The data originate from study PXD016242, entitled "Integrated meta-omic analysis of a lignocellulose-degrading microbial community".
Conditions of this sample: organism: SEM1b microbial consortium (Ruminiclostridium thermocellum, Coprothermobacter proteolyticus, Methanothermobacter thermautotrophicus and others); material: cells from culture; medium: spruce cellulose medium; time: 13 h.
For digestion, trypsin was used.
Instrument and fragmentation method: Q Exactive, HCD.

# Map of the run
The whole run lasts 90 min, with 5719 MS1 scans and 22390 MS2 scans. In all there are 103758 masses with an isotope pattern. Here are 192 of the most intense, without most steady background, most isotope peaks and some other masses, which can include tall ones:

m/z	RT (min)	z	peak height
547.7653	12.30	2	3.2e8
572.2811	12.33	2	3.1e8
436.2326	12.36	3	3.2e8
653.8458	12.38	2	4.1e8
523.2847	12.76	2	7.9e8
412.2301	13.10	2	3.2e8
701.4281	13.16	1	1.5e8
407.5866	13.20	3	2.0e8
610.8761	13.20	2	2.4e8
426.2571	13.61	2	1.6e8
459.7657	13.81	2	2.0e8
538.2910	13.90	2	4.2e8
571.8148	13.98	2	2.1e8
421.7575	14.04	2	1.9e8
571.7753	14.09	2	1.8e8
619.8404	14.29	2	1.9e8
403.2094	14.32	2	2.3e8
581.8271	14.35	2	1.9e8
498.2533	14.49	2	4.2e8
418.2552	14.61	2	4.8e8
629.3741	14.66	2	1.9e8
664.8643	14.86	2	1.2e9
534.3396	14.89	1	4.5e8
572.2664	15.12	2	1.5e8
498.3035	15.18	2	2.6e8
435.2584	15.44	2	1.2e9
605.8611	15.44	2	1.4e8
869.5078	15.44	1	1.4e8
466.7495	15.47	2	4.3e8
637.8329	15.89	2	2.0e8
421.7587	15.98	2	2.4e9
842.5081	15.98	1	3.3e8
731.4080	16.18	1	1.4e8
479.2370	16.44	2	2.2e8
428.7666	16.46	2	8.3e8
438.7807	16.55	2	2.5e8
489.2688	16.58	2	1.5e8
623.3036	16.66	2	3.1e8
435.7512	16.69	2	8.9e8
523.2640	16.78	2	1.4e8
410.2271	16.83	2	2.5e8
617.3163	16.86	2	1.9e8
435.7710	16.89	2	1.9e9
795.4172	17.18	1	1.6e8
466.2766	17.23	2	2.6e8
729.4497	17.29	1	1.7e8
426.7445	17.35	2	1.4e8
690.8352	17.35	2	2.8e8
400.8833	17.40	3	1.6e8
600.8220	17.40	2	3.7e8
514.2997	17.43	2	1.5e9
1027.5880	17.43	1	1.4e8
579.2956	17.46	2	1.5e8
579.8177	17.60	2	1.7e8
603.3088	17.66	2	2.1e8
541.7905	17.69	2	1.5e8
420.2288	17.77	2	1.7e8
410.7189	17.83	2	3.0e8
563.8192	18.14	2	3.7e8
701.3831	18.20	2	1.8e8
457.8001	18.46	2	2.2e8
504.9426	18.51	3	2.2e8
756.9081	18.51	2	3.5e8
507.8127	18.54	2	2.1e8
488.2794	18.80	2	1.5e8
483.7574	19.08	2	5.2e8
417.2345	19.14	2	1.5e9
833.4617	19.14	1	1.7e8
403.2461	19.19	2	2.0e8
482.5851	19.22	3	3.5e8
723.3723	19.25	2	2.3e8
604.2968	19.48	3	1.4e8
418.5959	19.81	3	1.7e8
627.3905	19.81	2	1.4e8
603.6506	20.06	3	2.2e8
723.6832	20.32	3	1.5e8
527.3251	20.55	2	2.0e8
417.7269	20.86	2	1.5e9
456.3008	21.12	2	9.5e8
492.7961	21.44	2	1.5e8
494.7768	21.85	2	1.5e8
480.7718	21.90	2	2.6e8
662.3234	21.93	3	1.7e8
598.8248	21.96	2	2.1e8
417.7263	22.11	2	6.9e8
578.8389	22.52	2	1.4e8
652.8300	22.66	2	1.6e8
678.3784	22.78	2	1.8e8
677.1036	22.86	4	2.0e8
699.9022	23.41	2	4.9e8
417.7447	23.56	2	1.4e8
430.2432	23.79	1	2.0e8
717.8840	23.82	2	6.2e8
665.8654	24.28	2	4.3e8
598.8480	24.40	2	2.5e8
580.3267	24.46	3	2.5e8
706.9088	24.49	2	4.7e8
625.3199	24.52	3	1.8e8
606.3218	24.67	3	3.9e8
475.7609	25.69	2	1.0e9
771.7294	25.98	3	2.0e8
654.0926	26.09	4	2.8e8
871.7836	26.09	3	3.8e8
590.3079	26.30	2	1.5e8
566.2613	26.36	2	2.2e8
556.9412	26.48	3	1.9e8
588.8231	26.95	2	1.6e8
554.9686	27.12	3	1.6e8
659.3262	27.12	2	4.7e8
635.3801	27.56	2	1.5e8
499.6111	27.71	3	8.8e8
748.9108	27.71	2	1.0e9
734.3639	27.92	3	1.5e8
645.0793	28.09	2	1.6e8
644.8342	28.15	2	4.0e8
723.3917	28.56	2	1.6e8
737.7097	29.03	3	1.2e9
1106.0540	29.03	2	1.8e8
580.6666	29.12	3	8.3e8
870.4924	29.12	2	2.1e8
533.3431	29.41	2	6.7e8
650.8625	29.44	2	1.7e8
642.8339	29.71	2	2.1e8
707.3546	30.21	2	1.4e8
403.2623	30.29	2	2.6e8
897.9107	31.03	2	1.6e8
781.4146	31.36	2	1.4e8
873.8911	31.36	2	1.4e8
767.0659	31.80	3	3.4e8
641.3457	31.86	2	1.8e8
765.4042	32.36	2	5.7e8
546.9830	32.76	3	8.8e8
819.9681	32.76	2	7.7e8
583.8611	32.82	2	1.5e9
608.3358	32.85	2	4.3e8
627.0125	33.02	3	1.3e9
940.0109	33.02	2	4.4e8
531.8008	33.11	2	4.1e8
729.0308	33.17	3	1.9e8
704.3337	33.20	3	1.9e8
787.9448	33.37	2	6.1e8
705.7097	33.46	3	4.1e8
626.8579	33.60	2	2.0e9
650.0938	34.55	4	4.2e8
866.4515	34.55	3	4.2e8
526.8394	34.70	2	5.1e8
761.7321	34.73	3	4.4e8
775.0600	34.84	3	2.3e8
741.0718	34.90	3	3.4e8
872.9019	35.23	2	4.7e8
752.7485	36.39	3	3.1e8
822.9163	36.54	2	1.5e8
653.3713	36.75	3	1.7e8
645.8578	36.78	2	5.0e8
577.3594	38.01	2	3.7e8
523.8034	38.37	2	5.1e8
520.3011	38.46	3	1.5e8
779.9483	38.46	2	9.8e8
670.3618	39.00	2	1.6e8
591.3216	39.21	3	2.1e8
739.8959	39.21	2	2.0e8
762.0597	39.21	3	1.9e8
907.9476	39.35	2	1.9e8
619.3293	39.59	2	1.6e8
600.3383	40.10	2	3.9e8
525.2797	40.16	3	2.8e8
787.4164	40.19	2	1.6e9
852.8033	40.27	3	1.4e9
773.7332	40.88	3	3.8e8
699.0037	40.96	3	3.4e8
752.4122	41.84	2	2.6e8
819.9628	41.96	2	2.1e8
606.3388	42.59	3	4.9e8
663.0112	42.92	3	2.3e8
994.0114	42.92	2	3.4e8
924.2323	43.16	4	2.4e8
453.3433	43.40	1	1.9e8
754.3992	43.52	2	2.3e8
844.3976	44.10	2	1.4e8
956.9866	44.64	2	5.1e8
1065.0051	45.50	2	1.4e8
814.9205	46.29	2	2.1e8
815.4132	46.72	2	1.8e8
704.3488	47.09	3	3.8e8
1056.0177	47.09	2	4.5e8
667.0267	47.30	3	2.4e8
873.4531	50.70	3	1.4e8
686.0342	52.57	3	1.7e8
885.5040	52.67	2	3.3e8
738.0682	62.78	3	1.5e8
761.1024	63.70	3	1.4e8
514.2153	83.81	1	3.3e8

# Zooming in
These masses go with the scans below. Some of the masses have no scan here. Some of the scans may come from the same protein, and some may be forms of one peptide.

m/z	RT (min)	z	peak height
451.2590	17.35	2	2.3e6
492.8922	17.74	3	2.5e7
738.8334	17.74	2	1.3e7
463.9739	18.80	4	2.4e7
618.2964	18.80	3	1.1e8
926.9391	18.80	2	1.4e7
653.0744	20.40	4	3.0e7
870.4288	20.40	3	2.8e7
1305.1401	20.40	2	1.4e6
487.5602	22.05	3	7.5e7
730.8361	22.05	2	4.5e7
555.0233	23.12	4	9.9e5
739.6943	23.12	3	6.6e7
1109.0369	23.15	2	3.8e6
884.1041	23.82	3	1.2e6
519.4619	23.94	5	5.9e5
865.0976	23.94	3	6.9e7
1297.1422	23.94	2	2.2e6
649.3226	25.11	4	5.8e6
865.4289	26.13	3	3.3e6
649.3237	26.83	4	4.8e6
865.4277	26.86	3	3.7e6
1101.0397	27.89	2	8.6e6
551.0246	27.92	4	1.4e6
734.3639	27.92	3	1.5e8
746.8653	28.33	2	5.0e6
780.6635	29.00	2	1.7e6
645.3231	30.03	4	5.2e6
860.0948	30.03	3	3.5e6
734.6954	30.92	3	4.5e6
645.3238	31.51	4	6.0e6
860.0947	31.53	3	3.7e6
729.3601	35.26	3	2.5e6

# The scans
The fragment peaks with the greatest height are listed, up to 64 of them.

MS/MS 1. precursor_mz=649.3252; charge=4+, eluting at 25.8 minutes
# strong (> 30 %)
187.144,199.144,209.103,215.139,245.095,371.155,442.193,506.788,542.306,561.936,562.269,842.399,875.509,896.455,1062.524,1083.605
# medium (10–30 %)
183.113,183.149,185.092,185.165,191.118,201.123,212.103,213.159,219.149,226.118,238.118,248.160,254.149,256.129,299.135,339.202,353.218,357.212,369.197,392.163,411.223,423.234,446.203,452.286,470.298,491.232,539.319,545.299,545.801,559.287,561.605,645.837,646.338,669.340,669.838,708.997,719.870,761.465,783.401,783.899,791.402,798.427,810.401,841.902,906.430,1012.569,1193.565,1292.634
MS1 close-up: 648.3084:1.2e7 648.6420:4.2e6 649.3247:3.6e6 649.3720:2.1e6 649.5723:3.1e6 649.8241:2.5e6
Peak assignments: 199.144 (b2); 238.118 (internal SAP-H2O); 248.160 (y2); 256.129 (internal SAP); 371.155 (internal PSAD); 392.163 (internal PM[Oxidation]F); 411.223 (y3); 442.193 (internal PSADA); 452.286 (b5-H2O); 470.298 (b5); 491.232 (internal PM[Oxidation]FV); 539.319 (y4); 561.936 (y14+++); 562.269 (y14+++ isotope); 708.997 (y19+++); 791.402 (y6); 810.401 (y14-CH4SO++); 842.399 (y14++); 906.430 (y7); 1062.524 (y9); 1193.565 (y10); 1292.634 (y11)
Candidate peptides: {"VVISAPSADAPM[Oxidation]FVMGVN[Deamidated]HDKYTK": "85%"}
Source protein: Glyceraldehyde-3-phosphate dehydrogenase (Cthe_0137, A3DBP9, Acetivibrio thermocellus)

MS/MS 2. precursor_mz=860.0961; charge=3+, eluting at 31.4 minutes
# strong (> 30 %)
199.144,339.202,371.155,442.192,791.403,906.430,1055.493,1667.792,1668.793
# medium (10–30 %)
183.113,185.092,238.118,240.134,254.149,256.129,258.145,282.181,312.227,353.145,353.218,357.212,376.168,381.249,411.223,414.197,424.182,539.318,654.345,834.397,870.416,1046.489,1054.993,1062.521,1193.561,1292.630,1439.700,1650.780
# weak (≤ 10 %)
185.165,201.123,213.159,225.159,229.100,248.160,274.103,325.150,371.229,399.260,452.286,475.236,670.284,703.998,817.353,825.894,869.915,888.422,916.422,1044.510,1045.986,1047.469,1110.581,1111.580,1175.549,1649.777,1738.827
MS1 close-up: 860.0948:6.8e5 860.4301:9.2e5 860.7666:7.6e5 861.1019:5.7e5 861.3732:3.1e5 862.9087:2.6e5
Relative to scan 1, this peptide measures about 16.01 Da lighter. Recurring here: that scan's y2, y3, y4, y6, y7, y9, y10 and y11. Moved by the same mass, divided by the ion's charge: that scan's y14++ to 834.397.
Peak assignments: 183.113 (internal IS-H2O); 185.092 (internal PS); 185.165 (internal VI-CO); 199.144 (b2); 201.123 (internal IS); 213.159 (internal VI); 229.100 (internal PM); 238.118 (internal SAP-H2O); 248.160 (y2); 256.129 (internal SAP); 274.103 (internal SAD); 312.227 (b3); 371.155 (internal PSAD); 371.229 (internal VISA); 376.168 (internal PMF); 381.249 (b4-H2O); 399.260 (b4); 411.223 (y3); 442.192 (internal PSADA); 452.286 (b5-H2O); 475.236 (internal PMFV); 539.318 (y4); 654.345 (y5); 791.403 (y6); 834.397 (y14++); 869.915 (y15++); 870.416 (y15++ isotope); 888.422 (y7-H2O); 906.430 (y7); 1044.510 (y9-H2O); 1045.986 (y19-H2O++); 1046.489 (y19-H2O++ isotope); 1054.993 (y19++); 1055.493 (y19++ isotope); 1062.521 (y9); 1175.549 (y10-H2O); 1193.561 (y10); 1292.630 (y11); 1439.700 (y12); 1649.777 (y14-H2O); 1650.780 (y14-H2O isotope); 1667.792 (y14); 1668.793 (y14 isotope); 1738.827 (y15)
Candidate peptides: {"VVISAPSADAPMFVMGVN[Deamidated]HDKYTK": "99%"}
Source protein: Glyceraldehyde-3-phosphate dehydrogenase (Cthe_0137, A3DBP9, Acetivibrio thermocellus)

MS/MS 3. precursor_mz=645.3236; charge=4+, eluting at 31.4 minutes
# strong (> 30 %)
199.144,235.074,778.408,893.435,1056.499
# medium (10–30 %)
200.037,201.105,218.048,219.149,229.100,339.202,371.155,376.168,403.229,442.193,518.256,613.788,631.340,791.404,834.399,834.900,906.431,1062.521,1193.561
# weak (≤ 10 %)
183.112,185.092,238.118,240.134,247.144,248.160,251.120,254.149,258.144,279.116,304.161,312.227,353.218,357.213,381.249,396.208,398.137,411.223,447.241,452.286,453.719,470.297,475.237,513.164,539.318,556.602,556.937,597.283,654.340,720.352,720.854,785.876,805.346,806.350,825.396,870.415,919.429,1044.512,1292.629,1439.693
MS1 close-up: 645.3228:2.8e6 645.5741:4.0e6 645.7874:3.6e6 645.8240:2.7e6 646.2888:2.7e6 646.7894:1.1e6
The same neutral mass as scan 2, in a different charge state and at about the same time. The peaks in common include scan 2's y5, y6, y7, y9, y10, y11, y12 and y14++.
Peak assignments: 199.144 (b2); 248.160 (y2); 312.227 (b3); 371.155 (internal PSAD); 376.168 (internal PMF); 381.249 (b4-H2O); 396.208 (y6++); 411.223 (y3); 442.193 (internal PSADA); 452.286 (b5-H2O); 453.719 (y7++); 470.297 (b5); 475.237 (internal PMFV); 539.318 (y4); 556.602 (y14+++); 556.937 (y14+++ isotope); 597.283 (y10++); 654.340 (y5); 720.352 (y12++); 720.854 (y12++ isotope); 785.876 (y13++); 791.404 (y6); 825.396 (y14-H2O++); 834.399 (y14++); 834.900 (y14++ isotope); 906.431 (y7); 1044.512 (y9-H2O); 1062.521 (y9); 1193.561 (y10); 1292.629 (y11); 1439.693 (y12)
Candidate peptides: {"VVISAPSADAPMFVMGVN[Deamidated]HDKYTK": "99%"}
Source protein: Glyceraldehyde-3-phosphate dehydrogenase (Cthe_0137, A3DBP9, Acetivibrio thermocellus)

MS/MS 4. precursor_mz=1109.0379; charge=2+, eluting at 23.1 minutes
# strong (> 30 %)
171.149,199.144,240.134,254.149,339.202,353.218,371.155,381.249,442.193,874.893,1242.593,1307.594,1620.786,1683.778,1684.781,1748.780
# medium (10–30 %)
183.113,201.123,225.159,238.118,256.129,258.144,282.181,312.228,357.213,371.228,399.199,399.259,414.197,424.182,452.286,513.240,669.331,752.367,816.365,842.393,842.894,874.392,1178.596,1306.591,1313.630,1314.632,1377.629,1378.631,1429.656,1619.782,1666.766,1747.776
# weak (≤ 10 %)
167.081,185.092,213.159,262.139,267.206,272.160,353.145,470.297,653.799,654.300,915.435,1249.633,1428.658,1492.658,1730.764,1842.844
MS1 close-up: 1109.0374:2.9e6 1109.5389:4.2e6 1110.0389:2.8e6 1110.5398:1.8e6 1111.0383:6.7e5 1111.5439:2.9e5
Compared with scan 1, this peptide measures about 377.21 Da lighter. The peaks in common include that scan's b2 and b5. Moved by the same mass, divided by the ion's charge: that scan's y10 to 816.365 (y7 here), y11 to 915.435 (y8 here), y14++ to 653.799 (y11++ here).
Peak assignments: 171.149 (a2); 199.144 (b2); 238.118 (internal SAP-H2O); 254.149 (internal ISA-H2O); 256.129 (internal SAP); 262.139 (y2); 272.160 (internal ISA); 312.228 (b3); 371.155 (internal PSAD); 371.228 (internal VISA); 381.249 (b4-H2O); 399.199 (y3); 399.259 (b4); 442.193 (internal PSADA); 452.286 (b5-H2O); 470.297 (b5); 513.240 (y4); 653.799 (y11++); 654.300 (y11++ isotope); 669.331 (y6); 752.367 (y7-CH4SO); 816.365 (y7); 842.393 (y16-CH4SO++); 842.894 (y16-CH4SO++ isotope); 874.392 (y16++); 874.893 (y16++ isotope); 915.435 (y8); 1242.593 (y11-CH4SO); 1306.591 (y11); 1307.594 (y11 isotope); 1313.630 (y12-CH4SO); 1314.632 (y12-CH4SO isotope); 1377.629 (y12); 1378.631 (y12 isotope); 1428.658 (y13-CH4SO); 1429.656 (y13-CH4SO isotope); 1492.658 (y13); 1683.778 (y16-CH4SO); 1684.781 (y16-CH4SO isotope); 1730.764 (y16-NH3); 1747.776 (y16); 1748.780 (y16 isotope)
Candidate peptides: {"VVISAPSADAPM[Oxidation]FVM[Oxidation]GVNHDK": "99%"}
Source protein: Glyceraldehyde-3-phosphate dehydrogenase (Cthe_0137, A3DBP9, Acetivibrio thermocellus)

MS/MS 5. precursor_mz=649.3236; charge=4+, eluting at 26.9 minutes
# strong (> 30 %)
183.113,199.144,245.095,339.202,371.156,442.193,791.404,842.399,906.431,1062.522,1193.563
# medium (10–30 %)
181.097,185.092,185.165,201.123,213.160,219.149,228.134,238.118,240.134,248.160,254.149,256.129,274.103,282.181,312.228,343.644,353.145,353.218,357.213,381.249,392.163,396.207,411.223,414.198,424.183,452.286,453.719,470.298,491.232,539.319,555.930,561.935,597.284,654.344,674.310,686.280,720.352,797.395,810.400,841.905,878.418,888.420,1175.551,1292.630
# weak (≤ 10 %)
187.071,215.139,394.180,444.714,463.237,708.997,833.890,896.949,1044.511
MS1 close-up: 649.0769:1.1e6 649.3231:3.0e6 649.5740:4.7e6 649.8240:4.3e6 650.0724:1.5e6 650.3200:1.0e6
The same precursor as scan 1. The peaks in common include that scan's y6, y7, y9, y10, y11, y14++, y14+++ and y19+++.
Peak assignments: 183.113 (internal IS-H2O); 185.092 (internal PS); 185.165 (internal VI-CO); 187.071 (internal AD); 199.144 (b2); 201.123 (internal IS); 213.160 (internal VI); 238.118 (internal SAP-H2O); 245.095 (internal PM[Oxidation]); 248.160 (y2); 256.129 (internal SAP); 274.103 (internal SAD); 312.228 (b3); 371.156 (internal PSAD); 381.249 (b4-H2O); 392.163 (internal PM[Oxidation]F); 394.180 (internal M[Oxidation]FV); 396.207 (y6++); 411.223 (y3); 442.193 (internal PSADA); 444.714 (y7-H2O++); 452.286 (b5-H2O); 453.719 (y7++); 470.298 (b5); 491.232 (internal PM[Oxidation]FV); 539.319 (y4); 561.935 (y14+++); 597.284 (y10++); 654.344 (y5); 708.997 (y19+++); 720.352 (y12++); 791.404 (y6); 810.400 (y14-CH4SO++); 833.890 (y14-NH3++); 842.399 (y14++); 888.420 (y7-H2O); 906.431 (y7); 1044.511 (y9-H2O); 1062.522 (y9); 1175.551 (y10-H2O); 1193.563 (y10); 1292.630 (y11)
Candidate peptides: {"VVISAPSADAPM[Oxidation]FVMGVN[Deamidated]HDKYTK": "95%"}
Source protein: Glyceraldehyde-3-phosphate dehydrogenase (Cthe_0137, A3DBP9, Acetivibrio thermocellus)

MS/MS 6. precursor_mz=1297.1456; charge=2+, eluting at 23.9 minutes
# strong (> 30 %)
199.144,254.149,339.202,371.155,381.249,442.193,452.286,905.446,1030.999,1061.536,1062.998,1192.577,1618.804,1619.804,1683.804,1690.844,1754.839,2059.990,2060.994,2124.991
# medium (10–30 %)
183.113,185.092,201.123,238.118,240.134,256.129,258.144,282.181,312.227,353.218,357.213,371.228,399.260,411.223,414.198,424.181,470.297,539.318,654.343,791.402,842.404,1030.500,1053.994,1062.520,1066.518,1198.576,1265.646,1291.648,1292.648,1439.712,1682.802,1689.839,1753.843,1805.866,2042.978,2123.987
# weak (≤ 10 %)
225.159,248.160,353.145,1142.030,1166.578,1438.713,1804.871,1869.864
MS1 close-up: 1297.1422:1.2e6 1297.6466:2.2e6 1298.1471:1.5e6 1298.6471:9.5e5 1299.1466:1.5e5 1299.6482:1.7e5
Relative to scan 5, this peptide measures about 0.99 Da lighter. Shared peaks include scan 5's b2, b3, b5, y2, y3, y4, y5 and y6. Moved by the same mass: that scan's y7 to 905.446, y9 to 1061.536, y10 to 1192.577, y11 to 1291.648.
Peak assignments: 199.144 (b2); 238.118 (internal SAP-H2O); 248.160 (y2); 256.129 (internal SAP); 312.227 (b3); 371.155 (internal PSAD); 371.228 (internal VISA); 381.249 (b4-H2O); 399.260 (b4); 411.223 (y3); 442.193 (internal PSADA); 452.286 (b5-H2O); 470.297 (b5); 539.318 (y4); 654.343 (y5); 791.402 (y6); 905.446 (y7); 1061.536 (y9); 1192.577 (y10); 1291.648 (y11); 1292.648 (y11 isotope); 1438.713 (y12); 1439.712 (y12 isotope); 1618.804 (y14-CH4SO); 1619.804 (y14-CH4SO isotope); 1682.802 (y14); 1683.804 (y14 isotope); 1689.839 (y15-CH4SO); 1690.844 (y15-CH4SO isotope); 1753.843 (y15); 1804.871 (y16-CH4SO); 1805.866 (y16-CH4SO isotope); 2059.990 (y19-CH4SO); 2060.994 (y19-CH4SO isotope); 2123.987 (y19)
Candidate peptides: {"VVISAPSADAPM[Oxidation]FVMGVNHDKYTK": "99%"}
Source protein: Glyceraldehyde-3-phosphate dehydrogenase (Cthe_0137, A3DBP9, Acetivibrio thermocellus)

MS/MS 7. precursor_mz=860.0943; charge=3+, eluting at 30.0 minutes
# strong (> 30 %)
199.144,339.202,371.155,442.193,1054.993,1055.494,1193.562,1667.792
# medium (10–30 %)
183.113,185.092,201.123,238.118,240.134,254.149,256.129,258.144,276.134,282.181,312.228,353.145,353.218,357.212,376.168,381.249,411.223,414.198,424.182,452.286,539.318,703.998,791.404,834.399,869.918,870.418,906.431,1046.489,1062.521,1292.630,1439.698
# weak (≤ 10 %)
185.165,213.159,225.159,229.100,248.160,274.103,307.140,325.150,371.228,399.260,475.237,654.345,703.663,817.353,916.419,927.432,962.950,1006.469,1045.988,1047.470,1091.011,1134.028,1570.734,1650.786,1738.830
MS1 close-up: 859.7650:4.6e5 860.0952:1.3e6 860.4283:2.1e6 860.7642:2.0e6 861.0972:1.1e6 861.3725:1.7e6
Same neutral mass as scan 3, at another charge. Shared peaks include that scan's y5, y6, y7, y9, y10, y11, y12 and y14++.
Peak assignments: 183.113 (internal IS-H2O); 185.092 (internal PS); 185.165 (internal VI-CO); 199.144 (b2); 201.123 (internal IS); 213.159 (internal VI); 229.100 (internal PM); 238.118 (internal SAP-H2O); 248.160 (y2); 256.129 (internal SAP); 274.103 (internal SAD); 312.228 (b3); 371.155 (internal PSAD); 371.228 (internal VISA); 376.168 (internal PMF); 381.249 (b4-H2O); 399.260 (b4); 411.223 (y3); 442.193 (internal PSADA); 452.286 (b5-H2O); 475.237 (internal PMFV); 539.318 (y4); 654.345 (y5); 791.404 (y6); 834.399 (y14++); 869.918 (y15++); 870.418 (y15++ isotope); 906.431 (y7); 927.432 (y16++); 1006.469 (y18++); 1045.988 (y19-H2O++); 1046.489 (y19-H2O++ isotope); 1054.993 (y19++); 1055.494 (y19++ isotope); 1062.521 (y9); 1134.028 (y21++); 1193.562 (y10); 1292.630 (y11); 1439.698 (y12); 1570.734 (y13); 1667.792 (y14); 1738.830 (y15)
Candidate peptides: {"VVISAPSADAPMFVMGVN[Deamidated]HDKYTK": "99%"}
Source protein: Glyceraldehyde-3-phosphate dehydrogenase (Cthe_0137, A3DBP9, Acetivibrio thermocellus)

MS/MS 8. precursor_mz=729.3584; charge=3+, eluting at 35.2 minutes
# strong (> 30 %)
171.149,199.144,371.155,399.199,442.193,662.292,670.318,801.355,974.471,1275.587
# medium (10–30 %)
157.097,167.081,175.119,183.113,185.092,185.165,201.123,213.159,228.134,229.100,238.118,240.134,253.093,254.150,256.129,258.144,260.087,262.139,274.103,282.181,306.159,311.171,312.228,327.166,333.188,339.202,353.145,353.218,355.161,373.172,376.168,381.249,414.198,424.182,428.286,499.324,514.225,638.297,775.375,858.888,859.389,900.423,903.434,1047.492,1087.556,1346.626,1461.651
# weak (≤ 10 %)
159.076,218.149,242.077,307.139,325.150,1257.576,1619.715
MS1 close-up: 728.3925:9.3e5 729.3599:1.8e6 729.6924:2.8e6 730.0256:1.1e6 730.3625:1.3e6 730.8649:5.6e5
Compared with scan 7, this peptide measures about 392.21 Da lighter. The peaks in common include that scan's b2 and b3. Shifted by that mass: scan 7's y5 to 262.139 (y2 here), y6 to 399.199 (y3 here), y7 to 514.225 (y4 here), y9 to 670.318 (y6 here), y10 to 801.355 (y7 here).
Peak assignments: 171.149 (a2); 199.144 (b2); 238.118 (internal SAP-H2O); 256.129 (internal SAP); 262.139 (y2); 274.103 (internal SAD); 312.228 (b3); 327.166 (internal APSA); 355.161 (internal ADAP); 371.155 (internal PSAD); 376.168 (internal PMF); 381.249 (b4-H2O); 399.199 (y3); 442.193 (internal PSADA); 514.225 (y4); 638.297 (y11++); 670.318 (y6); 801.355 (y7); 858.888 (y16++); 859.389 (y16++ isotope); 900.423 (y8); 1047.492 (y9); 1257.576 (y11-H2O); 1275.587 (y11); 1346.626 (y12); 1461.651 (y13); 1619.715 (y15)
Candidate peptides: {"VVISAPSADAPMFVMGVN[Deamidated]HDK": "99%"}
Source protein: Glyceraldehyde-3-phosphate dehydrogenase (Cthe_0137, A3DBP9, Acetivibrio thermocellus)

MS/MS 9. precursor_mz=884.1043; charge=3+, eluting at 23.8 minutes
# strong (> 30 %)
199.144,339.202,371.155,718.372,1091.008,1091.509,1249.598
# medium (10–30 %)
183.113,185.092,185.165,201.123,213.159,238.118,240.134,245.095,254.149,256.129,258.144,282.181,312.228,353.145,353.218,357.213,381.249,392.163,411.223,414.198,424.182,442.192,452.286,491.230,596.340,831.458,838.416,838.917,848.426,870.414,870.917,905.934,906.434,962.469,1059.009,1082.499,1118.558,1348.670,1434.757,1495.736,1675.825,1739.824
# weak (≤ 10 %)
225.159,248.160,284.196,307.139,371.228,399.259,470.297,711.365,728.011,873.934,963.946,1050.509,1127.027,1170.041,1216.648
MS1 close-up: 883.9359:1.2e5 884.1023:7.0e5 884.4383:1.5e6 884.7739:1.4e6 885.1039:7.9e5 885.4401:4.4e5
Compared with scan 6, this peptide measures about 57.01 Da heavier. The peaks in common include that scan's b2, b3, b4, b5, y2 and y3. Shifted by that mass: scan 6's y4 to 596.340, y5 to 711.365, y6 to 848.426, y7 to 962.469, y9 to 1118.558.
Peak assignments: 199.144 (b2); 238.118 (internal SAP-H2O); 248.160 (y2); 256.129 (internal SAP); 312.228 (b3); 371.155 (internal PSAD); 371.228 (internal VISA); 381.249 (b4-H2O); 392.163 (internal PM[Oxidation]F); 399.259 (b4); 411.223 (y3); 442.192 (internal PSADA); 452.286 (b5-H2O); 470.297 (b5); 491.230 (internal PM[Oxidation]FV); 596.340 (y4); 711.365 (y5); 838.416 (y14-CH4SO++); 838.917 (y14-CH4SO++ isotope); 848.426 (y6); 870.414 (y14++); 870.917 (y14++ isotope); 873.934 (y15-CH4SO++); 905.934 (y15++); 906.434 (y15++ isotope); 962.469 (y7); 1059.009 (y19-CH4SO++); 1082.499 (y19-NH3++); 1091.008 (y19++); 1091.509 (y19++ isotope); 1118.558 (y9); 1170.041 (y21++); 1249.598 (y10); 1348.670 (y11); 1495.736 (y12); 1675.825 (y14-CH4SO); 1739.824 (y14)
Candidate peptides: {"VVISAPSADAPM[Oxidation]FVMGVNHDK[Carbamidomethyl]YTK": "85%"}
Source protein: Glyceraldehyde-3-phosphate dehydrogenase (Cthe_0137, A3DBP9, Acetivibrio thermocellus)

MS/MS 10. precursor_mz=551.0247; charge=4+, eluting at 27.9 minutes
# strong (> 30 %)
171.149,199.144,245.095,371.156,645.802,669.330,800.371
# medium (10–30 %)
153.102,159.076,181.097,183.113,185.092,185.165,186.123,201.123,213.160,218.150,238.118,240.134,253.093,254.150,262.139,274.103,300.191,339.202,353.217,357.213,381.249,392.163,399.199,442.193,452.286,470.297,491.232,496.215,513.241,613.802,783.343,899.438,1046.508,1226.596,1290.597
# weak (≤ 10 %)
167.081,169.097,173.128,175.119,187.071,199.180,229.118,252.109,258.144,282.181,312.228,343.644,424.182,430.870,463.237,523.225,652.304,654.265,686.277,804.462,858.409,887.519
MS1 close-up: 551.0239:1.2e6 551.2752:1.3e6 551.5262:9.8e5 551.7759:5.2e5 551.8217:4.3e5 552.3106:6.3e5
Compared with scan 4, this peptide measures about 15.99 Da lighter. The peaks in common include that scan's b2, b3, b5, y2, y3, y4 and y6. Moved by the same mass, divided by the ion's charge: that scan's y7 to 800.371, y8 to 899.438, y11 to 1290.597, y11++ to 645.802.
Peak assignments: 159.076 (internal SA); 167.081 (internal PS-H2O); 169.097 (internal AP); 171.149 (a2); 173.128 (internal IS-CO); 183.113 (internal IS-H2O); 185.092 (internal PS); 185.165 (internal VI-CO); 187.071 (internal AD); 199.144 (b2); 201.123 (internal IS); 213.160 (internal VI); 245.095 (internal PM[Oxidation]); 252.109 (internal NH); 253.093 (internal HD); 262.139 (y2); 274.103 (internal SAD); 282.181 (internal VIS-H2O); 300.191 (internal VIS); 312.228 (b3); 371.156 (internal PSAD); 381.249 (b4-H2O); 392.163 (internal PM[Oxidation]F); 399.199 (y3); 430.870 (y11+++); 442.193 (internal PSADA); 452.286 (b5-H2O); 470.297 (b5); 491.232 (internal PM[Oxidation]FV); 496.215 (y4-NH3); 513.241 (y4); 613.802 (y11-CH4SO++); 645.802 (y11++); 652.304 (y6-NH3); 669.330 (y6); 783.343 (y7-NH3); 800.371 (y7); 899.438 (y8); 1046.508 (y9); 1226.596 (y11-CH4SO); 1290.597 (y11)
Candidate peptides: {"VVISAPSADAPM[Oxidation]FVMGVNHDK": "99%"}
Source protein: Glyceraldehyde-3-phosphate dehydrogenase (Cthe_0137, A3DBP9, Acetivibrio thermocellus)

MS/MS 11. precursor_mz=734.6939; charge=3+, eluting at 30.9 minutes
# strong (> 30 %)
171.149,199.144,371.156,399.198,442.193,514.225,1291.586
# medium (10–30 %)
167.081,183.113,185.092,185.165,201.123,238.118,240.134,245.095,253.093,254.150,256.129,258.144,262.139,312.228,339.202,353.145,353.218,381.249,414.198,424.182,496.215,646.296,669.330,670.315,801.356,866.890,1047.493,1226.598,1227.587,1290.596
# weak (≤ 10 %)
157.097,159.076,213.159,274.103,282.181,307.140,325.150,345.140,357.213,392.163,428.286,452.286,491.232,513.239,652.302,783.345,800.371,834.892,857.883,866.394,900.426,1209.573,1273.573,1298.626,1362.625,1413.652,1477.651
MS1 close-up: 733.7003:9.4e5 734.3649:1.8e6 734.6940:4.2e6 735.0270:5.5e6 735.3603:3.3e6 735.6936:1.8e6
Compared with scan 10, the neutral mass is about 0.99 Da heavier. The peaks in common include scan 10's b2, b3, y2 and y3. Moved by the same mass: that scan's y4 to 514.225, y6 to 670.315, y7 to 801.356, y8 to 900.426, y9 to 1047.493.
Peak assignments: 157.097 (internal GV); 159.076 (internal SA); 167.081 (internal PS-H2O); 171.149 (a2); 183.113 (internal IS-H2O); 185.092 (internal PS); 185.165 (internal VI-CO); 199.144 (b2); 201.123 (internal IS); 213.159 (internal VI); 238.118 (internal SAP-H2O); 245.095 (internal PM[Oxidation]); 253.093 (internal N[Deamidated]H); 256.129 (internal SAP); 262.139 (y2); 274.103 (internal SAD); 312.228 (b3); 345.140 (internal SADA); 371.156 (internal PSAD); 381.249 (b4-H2O); 392.163 (internal PM[Oxidation]F); 399.198 (y3); 442.193 (internal PSADA); 452.286 (b5-H2O); 491.232 (internal PM[Oxidation]FV); 496.215 (y4-H2O); 514.225 (y4); 646.296 (y11++); 652.302 (y6-H2O); 670.315 (y6); 783.345 (y7-H2O); 801.356 (y7); 834.892 (y16-CH4SO++); 857.883 (y16-H2O++); 866.890 (y16++); 900.426 (y8); 1047.493 (y9); 1227.587 (y11-CH4SO); 1273.573 (y11-H2O); 1291.586 (y11); 1298.626 (y12-CH4SO); 1362.625 (y12); 1413.652 (y13-CH4SO); 1477.651 (y13)
Candidate peptides: {"VVISAPSADAPM[Oxidation]FVMGVN[Deamidated]HDK": "90%"}
Source protein: Glyceraldehyde-3-phosphate dehydrogenase (Cthe_0137, A3DBP9, Acetivibrio thermocellus)

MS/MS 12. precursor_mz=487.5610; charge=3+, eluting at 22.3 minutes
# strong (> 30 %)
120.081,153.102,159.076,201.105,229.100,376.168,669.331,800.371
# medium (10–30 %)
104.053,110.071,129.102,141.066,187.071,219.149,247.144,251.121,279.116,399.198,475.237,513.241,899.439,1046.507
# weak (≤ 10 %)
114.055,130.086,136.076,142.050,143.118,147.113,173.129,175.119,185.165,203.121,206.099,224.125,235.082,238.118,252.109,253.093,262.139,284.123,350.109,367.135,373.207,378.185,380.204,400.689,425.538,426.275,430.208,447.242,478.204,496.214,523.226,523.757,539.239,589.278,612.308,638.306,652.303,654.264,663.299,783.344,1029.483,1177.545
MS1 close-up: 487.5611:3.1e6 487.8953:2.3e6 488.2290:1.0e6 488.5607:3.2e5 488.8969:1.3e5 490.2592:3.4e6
Against scan 10, the neutral mass is about 740.41 Da lighter. The peaks in common include that scan's y2, y3, y4, y6, y7, y8 and y9.
Peak assignments: 104.053 (imm. M); 110.071 (imm. H); 120.081 (imm. F); 129.102 (y1-H2O); 130.086 (y1-NH3); 147.113 (y1); 159.076 (a2); 187.071 (b2); 201.105 (internal PM-CO); 219.149 (internal FV-CO); 229.100 (internal PM); 247.144 (internal FV); 251.121 (internal MF-CO); 252.109 (internal NH); 253.093 (internal HD); 262.139 (y2); 279.116 (internal MF); 284.123 (b3); 367.135 (internal NHD); 376.168 (internal PMF); 378.185 (internal MFV); 399.198 (y3); 400.689 (y7++); 425.538 (y11+++); 475.237 (internal PMFV); 496.214 (y4-NH3); 513.241 (y4); 523.757 (y9++); 589.278 (y10++); 612.308 (y5); 652.303 (y6-NH3); 663.299 (internal PMFVMG); 669.331 (y6); 783.344 (y7-NH3); 800.371 (y7); 899.439 (y8); 1029.483 (y9-NH3); 1046.507 (y9); 1177.545 (y10)
Candidate peptides: {"DAPMFVMGVNHDK": "99%"}
Source protein: Glyceraldehyde-3-phosphate dehydrogenase (Cthe_0137, A3DBP9, Acetivibrio thermocellus)

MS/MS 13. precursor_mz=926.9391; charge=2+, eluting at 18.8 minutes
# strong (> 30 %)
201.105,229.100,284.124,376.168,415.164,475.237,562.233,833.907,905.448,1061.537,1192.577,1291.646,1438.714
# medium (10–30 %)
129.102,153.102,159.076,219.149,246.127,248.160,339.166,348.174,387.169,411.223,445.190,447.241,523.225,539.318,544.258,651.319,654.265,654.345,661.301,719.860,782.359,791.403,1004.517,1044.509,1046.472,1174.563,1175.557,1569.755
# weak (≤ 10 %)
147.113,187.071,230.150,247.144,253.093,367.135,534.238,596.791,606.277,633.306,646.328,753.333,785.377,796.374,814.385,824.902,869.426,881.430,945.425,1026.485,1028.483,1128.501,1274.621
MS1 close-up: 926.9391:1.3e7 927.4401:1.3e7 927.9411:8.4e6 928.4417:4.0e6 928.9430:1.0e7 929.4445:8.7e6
Against scan 12, this peptide measures about 392.20 Da heavier. Shared peaks include that scan's b2, b3 and y1. Shifted by that mass: scan 12's y2 to 654.345 (y5 here), y3 to 791.403 (y6 here), y4 to 905.448 (y7 here), y5 to 1004.517 (y8 here), y6 to 1061.537 (y9 here).
Peak assignments: 129.102 (y1-H2O); 147.113 (y1); 159.076 (a2); 187.071 (b2); 201.105 (internal PM-CO); 219.149 (internal FV-CO); 229.100 (internal PM); 230.150 (y2-H2O); 247.144 (internal FV); 248.160 (y2); 253.093 (internal HD); 284.124 (b3); 367.135 (internal NHD); 376.168 (internal PMF); 387.169 (a4); 411.223 (y3); 415.164 (b4); 475.237 (internal PMFV); 534.238 (a5); 539.318 (y4); 562.233 (b5); 596.791 (y10++); 606.277 (internal PMFVM); 633.306 (a6); 646.328 (y11++); 654.345 (y5); 661.301 (b6); 719.860 (y12++); 785.377 (y13++); 791.403 (y6); 824.902 (y14-H2O++); 833.907 (y14++); 869.426 (y15++); 905.448 (y7); 1004.517 (y8); 1044.509 (y9-NH3); 1061.537 (y9); 1174.563 (y10-H2O); 1175.557 (y10-NH3); 1192.577 (y10); 1274.621 (y11-NH3); 1291.646 (y11); 1438.714 (y12); 1569.755 (y13)
Candidate peptides: {"DAPMFVMGVNHDKYTK": "99%"}
Source protein: Glyceraldehyde-3-phosphate dehydrogenase (Cthe_0137, A3DBP9, Acetivibrio thermocellus)

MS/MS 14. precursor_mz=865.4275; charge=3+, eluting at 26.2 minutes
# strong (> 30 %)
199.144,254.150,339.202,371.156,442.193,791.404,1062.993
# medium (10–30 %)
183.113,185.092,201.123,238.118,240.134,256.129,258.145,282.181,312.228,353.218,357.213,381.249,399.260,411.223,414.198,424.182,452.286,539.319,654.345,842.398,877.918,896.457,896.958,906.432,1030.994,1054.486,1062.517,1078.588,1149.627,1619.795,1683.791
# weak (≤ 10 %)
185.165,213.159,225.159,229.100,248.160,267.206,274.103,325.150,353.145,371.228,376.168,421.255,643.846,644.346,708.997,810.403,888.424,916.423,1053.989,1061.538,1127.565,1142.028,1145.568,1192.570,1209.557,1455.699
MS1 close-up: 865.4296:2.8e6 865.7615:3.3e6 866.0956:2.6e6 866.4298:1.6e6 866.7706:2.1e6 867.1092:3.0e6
Same neutral mass as scan 5, at another charge. A modification may sit on another residue here, which would move the fragments between the two sites. Recurring here: scan 5's y2, y3, y4, y5, y6, y7, y9 and y14++.
Peak assignments: 183.113 (internal IS-H2O); 185.092 (internal PS); 185.165 (internal VI-CO); 199.144 (b2); 201.123 (internal IS); 213.159 (internal VI); 229.100 (internal PM); 238.118 (internal SAP-H2O); 248.160 (y2); 256.129 (internal SAP); 274.103 (internal SAD); 312.228 (b3); 371.156 (internal PSAD); 371.228 (internal VISA); 376.168 (internal PMF); 381.249 (b4-H2O); 399.260 (b4); 411.223 (y3); 442.193 (internal PSADA); 452.286 (b5-H2O); 539.319 (y4); 654.345 (y5); 791.404 (y6); 810.403 (y14-CH4SO++); 842.398 (y14++); 877.918 (y15++); 888.424 (y7-H2O); 906.432 (y7); 1030.994 (y19-CH4SO++); 1053.989 (y19-H2O++); 1054.486 (y19-NH3++); 1062.517 (y9); 1062.993 (y19++); 1142.028 (y21++); 1209.557 (y10); 1455.699 (y12); 1619.795 (y14-CH4SO); 1683.791 (y14)
Candidate peptides: {"VVISAPSADAPMFVM[Oxidation]GVN[Deamidated]HDKYTK": "99%"}
Source protein: Glyceraldehyde-3-phosphate dehydrogenase (Cthe_0137, A3DBP9, Acetivibrio thermocellus)

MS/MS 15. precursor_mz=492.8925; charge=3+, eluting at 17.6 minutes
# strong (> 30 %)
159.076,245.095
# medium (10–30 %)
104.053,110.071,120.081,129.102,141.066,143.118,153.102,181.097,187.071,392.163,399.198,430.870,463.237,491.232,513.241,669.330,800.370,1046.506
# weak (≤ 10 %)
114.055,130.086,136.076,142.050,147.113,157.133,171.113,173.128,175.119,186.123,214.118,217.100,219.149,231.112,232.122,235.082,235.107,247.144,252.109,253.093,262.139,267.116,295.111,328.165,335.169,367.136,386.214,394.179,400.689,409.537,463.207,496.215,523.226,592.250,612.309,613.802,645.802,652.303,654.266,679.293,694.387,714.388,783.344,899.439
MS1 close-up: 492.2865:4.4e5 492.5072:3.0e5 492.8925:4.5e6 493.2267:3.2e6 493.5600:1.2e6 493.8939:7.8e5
Compared with scan 12, the neutral mass is about 15.99 Da heavier. The peaks in common include scan 12's y3, y4, y5, y6, y7, y7++, y8 and y9. Moved by the same mass, divided by the ion's charge: that scan's y11+++ to 430.870.
Peak assignments: 104.053 (imm. M); 110.071 (imm. H); 120.081 (imm. F); 129.102 (y1-H2O); 130.086 (y1-NH3); 147.113 (y1); 159.076 (a2); 186.123 (internal VN-CO); 187.071 (b2); 214.118 (internal VN); 217.100 (internal PM[Oxidation]-CO); 219.149 (internal FV-CO); 245.095 (internal PM[Oxidation]); 247.144 (internal FV); 252.109 (internal NH); 253.093 (internal HD); 262.139 (y2); 267.116 (internal M[Oxidation]F-CO); 295.111 (internal M[Oxidation]F); 335.169 (y6++); 367.136 (internal NHD); 392.163 (internal PM[Oxidation]F); 394.179 (internal M[Oxidation]FV); 399.198 (y3); 400.689 (y7++); 430.870 (y11+++); 491.232 (internal PM[Oxidation]FV); 496.215 (y4-NH3); 513.241 (y4); 612.309 (y5); 613.802 (y11-CH4SO++); 645.802 (y11++); 652.303 (y6-NH3); 669.330 (y6); 679.293 (internal PM[Oxidation]FVMG); 783.344 (y7-NH3); 800.370 (y7); 899.439 (y8); 1046.506 (y9)
Candidate peptides: {"DAPM[Oxidation]FVMGVNHDK": "99%"}
Source protein: Glyceraldehyde-3-phosphate dehydrogenase (Cthe_0137, A3DBP9, Acetivibrio thermocellus)

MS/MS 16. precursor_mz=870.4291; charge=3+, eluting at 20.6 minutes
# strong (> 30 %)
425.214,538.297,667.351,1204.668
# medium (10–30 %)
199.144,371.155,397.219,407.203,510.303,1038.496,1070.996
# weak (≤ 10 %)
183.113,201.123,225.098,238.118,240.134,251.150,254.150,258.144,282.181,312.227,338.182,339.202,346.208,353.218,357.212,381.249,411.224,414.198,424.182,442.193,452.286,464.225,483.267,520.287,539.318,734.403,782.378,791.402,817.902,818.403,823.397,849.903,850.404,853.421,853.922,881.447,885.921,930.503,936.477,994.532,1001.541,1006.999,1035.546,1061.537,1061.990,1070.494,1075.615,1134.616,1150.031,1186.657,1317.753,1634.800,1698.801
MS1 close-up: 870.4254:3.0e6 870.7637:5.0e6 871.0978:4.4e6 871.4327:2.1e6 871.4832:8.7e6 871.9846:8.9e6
Compared with scan 6, this peptide measures about 15.99 Da heavier. The peaks in common include scan 6's b2, b3, y3, y4, y6 and y9. Shifted by that mass: scan 6's y14 to 1698.801.
Peak assignments: 199.144 (b2); 312.227 (b3); 381.249 (b4-H2O); 411.224 (y3); 452.286 (b5-H2O); 539.318 (y4); 791.402 (y6); 817.902 (y14-CH4SO++); 818.403 (y14-CH4SO++ isotope); 849.903 (y14++); 850.404 (y14++ isotope); 1038.496 (y19-CH4SO++); 1061.537 (y9); 1061.990 (y19-NH3++); 1070.494 (y19++); 1070.996 (y19++ isotope); 1634.800 (y14-CH4SO); 1698.801 (y14)
Candidate peptides: {"VVISAPSADAPM[Oxidation]FVM[Oxidation]GVNHDKYTK": "90%"}
Source protein: Glyceraldehyde-3-phosphate dehydrogenase (Cthe_0137, A3DBP9, Acetivibrio thermocellus)

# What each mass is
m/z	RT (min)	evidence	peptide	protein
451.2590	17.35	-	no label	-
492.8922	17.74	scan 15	DAPM[Oxidation]FVMGVNHDK	Glyceraldehyde-3-phosphate dehydrogenase (A3DBP9)
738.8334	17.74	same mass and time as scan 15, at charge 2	DAPM[Oxidation]FVMGVNHDK	Glyceraldehyde-3-phosphate dehydrogenase (A3DBP9)
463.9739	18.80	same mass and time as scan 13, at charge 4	DAPMFVMGVNHDKYTK	Glyceraldehyde-3-phosphate dehydrogenase (A3DBP9)
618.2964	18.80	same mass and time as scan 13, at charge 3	DAPMFVMGVNHDKYTK	Glyceraldehyde-3-phosphate dehydrogenase (A3DBP9)
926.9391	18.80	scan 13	DAPMFVMGVNHDKYTK	Glyceraldehyde-3-phosphate dehydrogenase (A3DBP9)
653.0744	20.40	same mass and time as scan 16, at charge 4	VVISAPSADAPM[Oxidation]FVM[Oxidation]GVNHDKYTK	Glyceraldehyde-3-phosphate dehydrogenase (A3DBP9)
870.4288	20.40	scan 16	VVISAPSADAPM[Oxidation]FVM[Oxidation]GVNHDKYTK	Glyceraldehyde-3-phosphate dehydrogenase (A3DBP9)
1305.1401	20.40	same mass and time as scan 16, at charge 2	VVISAPSADAPM[Oxidation]FVM[Oxidation]GVNHDKYTK	Glyceraldehyde-3-phosphate dehydrogenase (A3DBP9)
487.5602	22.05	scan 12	DAPMFVMGVNHDK	Glyceraldehyde-3-phosphate dehydrogenase (A3DBP9)
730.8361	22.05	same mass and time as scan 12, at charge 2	DAPMFVMGVNHDK	Glyceraldehyde-3-phosphate dehydrogenase (A3DBP9)
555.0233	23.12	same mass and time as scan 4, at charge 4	VVISAPSADAPM[Oxidation]FVM[Oxidation]GVNHDK	Glyceraldehyde-3-phosphate dehydrogenase (A3DBP9)
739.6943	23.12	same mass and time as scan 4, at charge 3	VVISAPSADAPM[Oxidation]FVM[Oxidation]GVNHDK	Glyceraldehyde-3-phosphate dehydrogenase (A3DBP9)
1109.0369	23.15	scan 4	VVISAPSADAPM[Oxidation]FVM[Oxidation]GVNHDK	Glyceraldehyde-3-phosphate dehydrogenase (A3DBP9)
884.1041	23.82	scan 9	VVISAPSADAPM[Oxidation]FVMGVNHDK[Carbamidomethyl]YTK	Glyceraldehyde-3-phosphate dehydrogenase (A3DBP9)
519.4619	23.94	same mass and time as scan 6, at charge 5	VVISAPSADAPM[Oxidation]FVMGVNHDKYTK	Glyceraldehyde-3-phosphate dehydrogenase (A3DBP9)
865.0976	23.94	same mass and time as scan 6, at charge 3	VVISAPSADAPM[Oxidation]FVMGVNHDKYTK	Glyceraldehyde-3-phosphate dehydrogenase (A3DBP9)
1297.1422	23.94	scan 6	VVISAPSADAPM[Oxidation]FVMGVNHDKYTK	Glyceraldehyde-3-phosphate dehydrogenase (A3DBP9)
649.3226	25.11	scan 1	VVISAPSADAPM[Oxidation]FVMGVN[Deamidated]HDKYTK	Glyceraldehyde-3-phosphate dehydrogenase (A3DBP9)
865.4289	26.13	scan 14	VVISAPSADAPMFVM[Oxidation]GVN[Deamidated]HDKYTK	Glyceraldehyde-3-phosphate dehydrogenase (A3DBP9)
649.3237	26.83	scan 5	VVISAPSADAPM[Oxidation]FVMGVN[Deamidated]HDKYTK	Glyceraldehyde-3-phosphate dehydrogenase (A3DBP9)
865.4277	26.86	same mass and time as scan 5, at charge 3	VVISAPSADAPM[Oxidation]FVMGVN[Deamidated]HDKYTK	Glyceraldehyde-3-phosphate dehydrogenase (A3DBP9)
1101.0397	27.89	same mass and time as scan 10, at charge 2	VVISAPSADAPM[Oxidation]FVMGVNHDK	Glyceraldehyde-3-phosphate dehydrogenase (A3DBP9)
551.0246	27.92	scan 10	VVISAPSADAPM[Oxidation]FVMGVNHDK	Glyceraldehyde-3-phosphate dehydrogenase (A3DBP9)
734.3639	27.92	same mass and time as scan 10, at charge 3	VVISAPSADAPM[Oxidation]FVMGVNHDK	Glyceraldehyde-3-phosphate dehydrogenase (A3DBP9)
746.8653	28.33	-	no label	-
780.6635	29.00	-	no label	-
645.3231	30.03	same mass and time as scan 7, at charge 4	VVISAPSADAPMFVMGVN[Deamidated]HDKYTK	Glyceraldehyde-3-phosphate dehydrogenase (A3DBP9)
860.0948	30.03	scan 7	VVISAPSADAPMFVMGVN[Deamidated]HDKYTK	Glyceraldehyde-3-phosphate dehydrogenase (A3DBP9)
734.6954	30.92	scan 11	VVISAPSADAPM[Oxidation]FVMGVN[Deamidated]HDK	Glyceraldehyde-3-phosphate dehydrogenase (A3DBP9)
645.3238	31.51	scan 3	VVISAPSADAPMFVMGVN[Deamidated]HDKYTK	Glyceraldehyde-3-phosphate dehydrogenase (A3DBP9)
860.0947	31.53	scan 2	VVISAPSADAPMFVMGVN[Deamidated]HDKYTK	Glyceraldehyde-3-phosphate dehydrogenase (A3DBP9)
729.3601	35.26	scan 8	VVISAPSADAPMFVMGVN[Deamidated]HDK	Glyceraldehyde-3-phosphate dehydrogenase (A3DBP9)

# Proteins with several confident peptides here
- Scans 1, 2, 3, 4, 5, 6, 7, 8, 9, 10, 11, 12, 13, 14, 15 and 16: 4 peptides of Glyceraldehyde-3-phosphate dehydrogenase (Cthe_0137, A3DBP9, Acetivibrio thermocellus). These scans cover residues 118-141 of its 336 residues.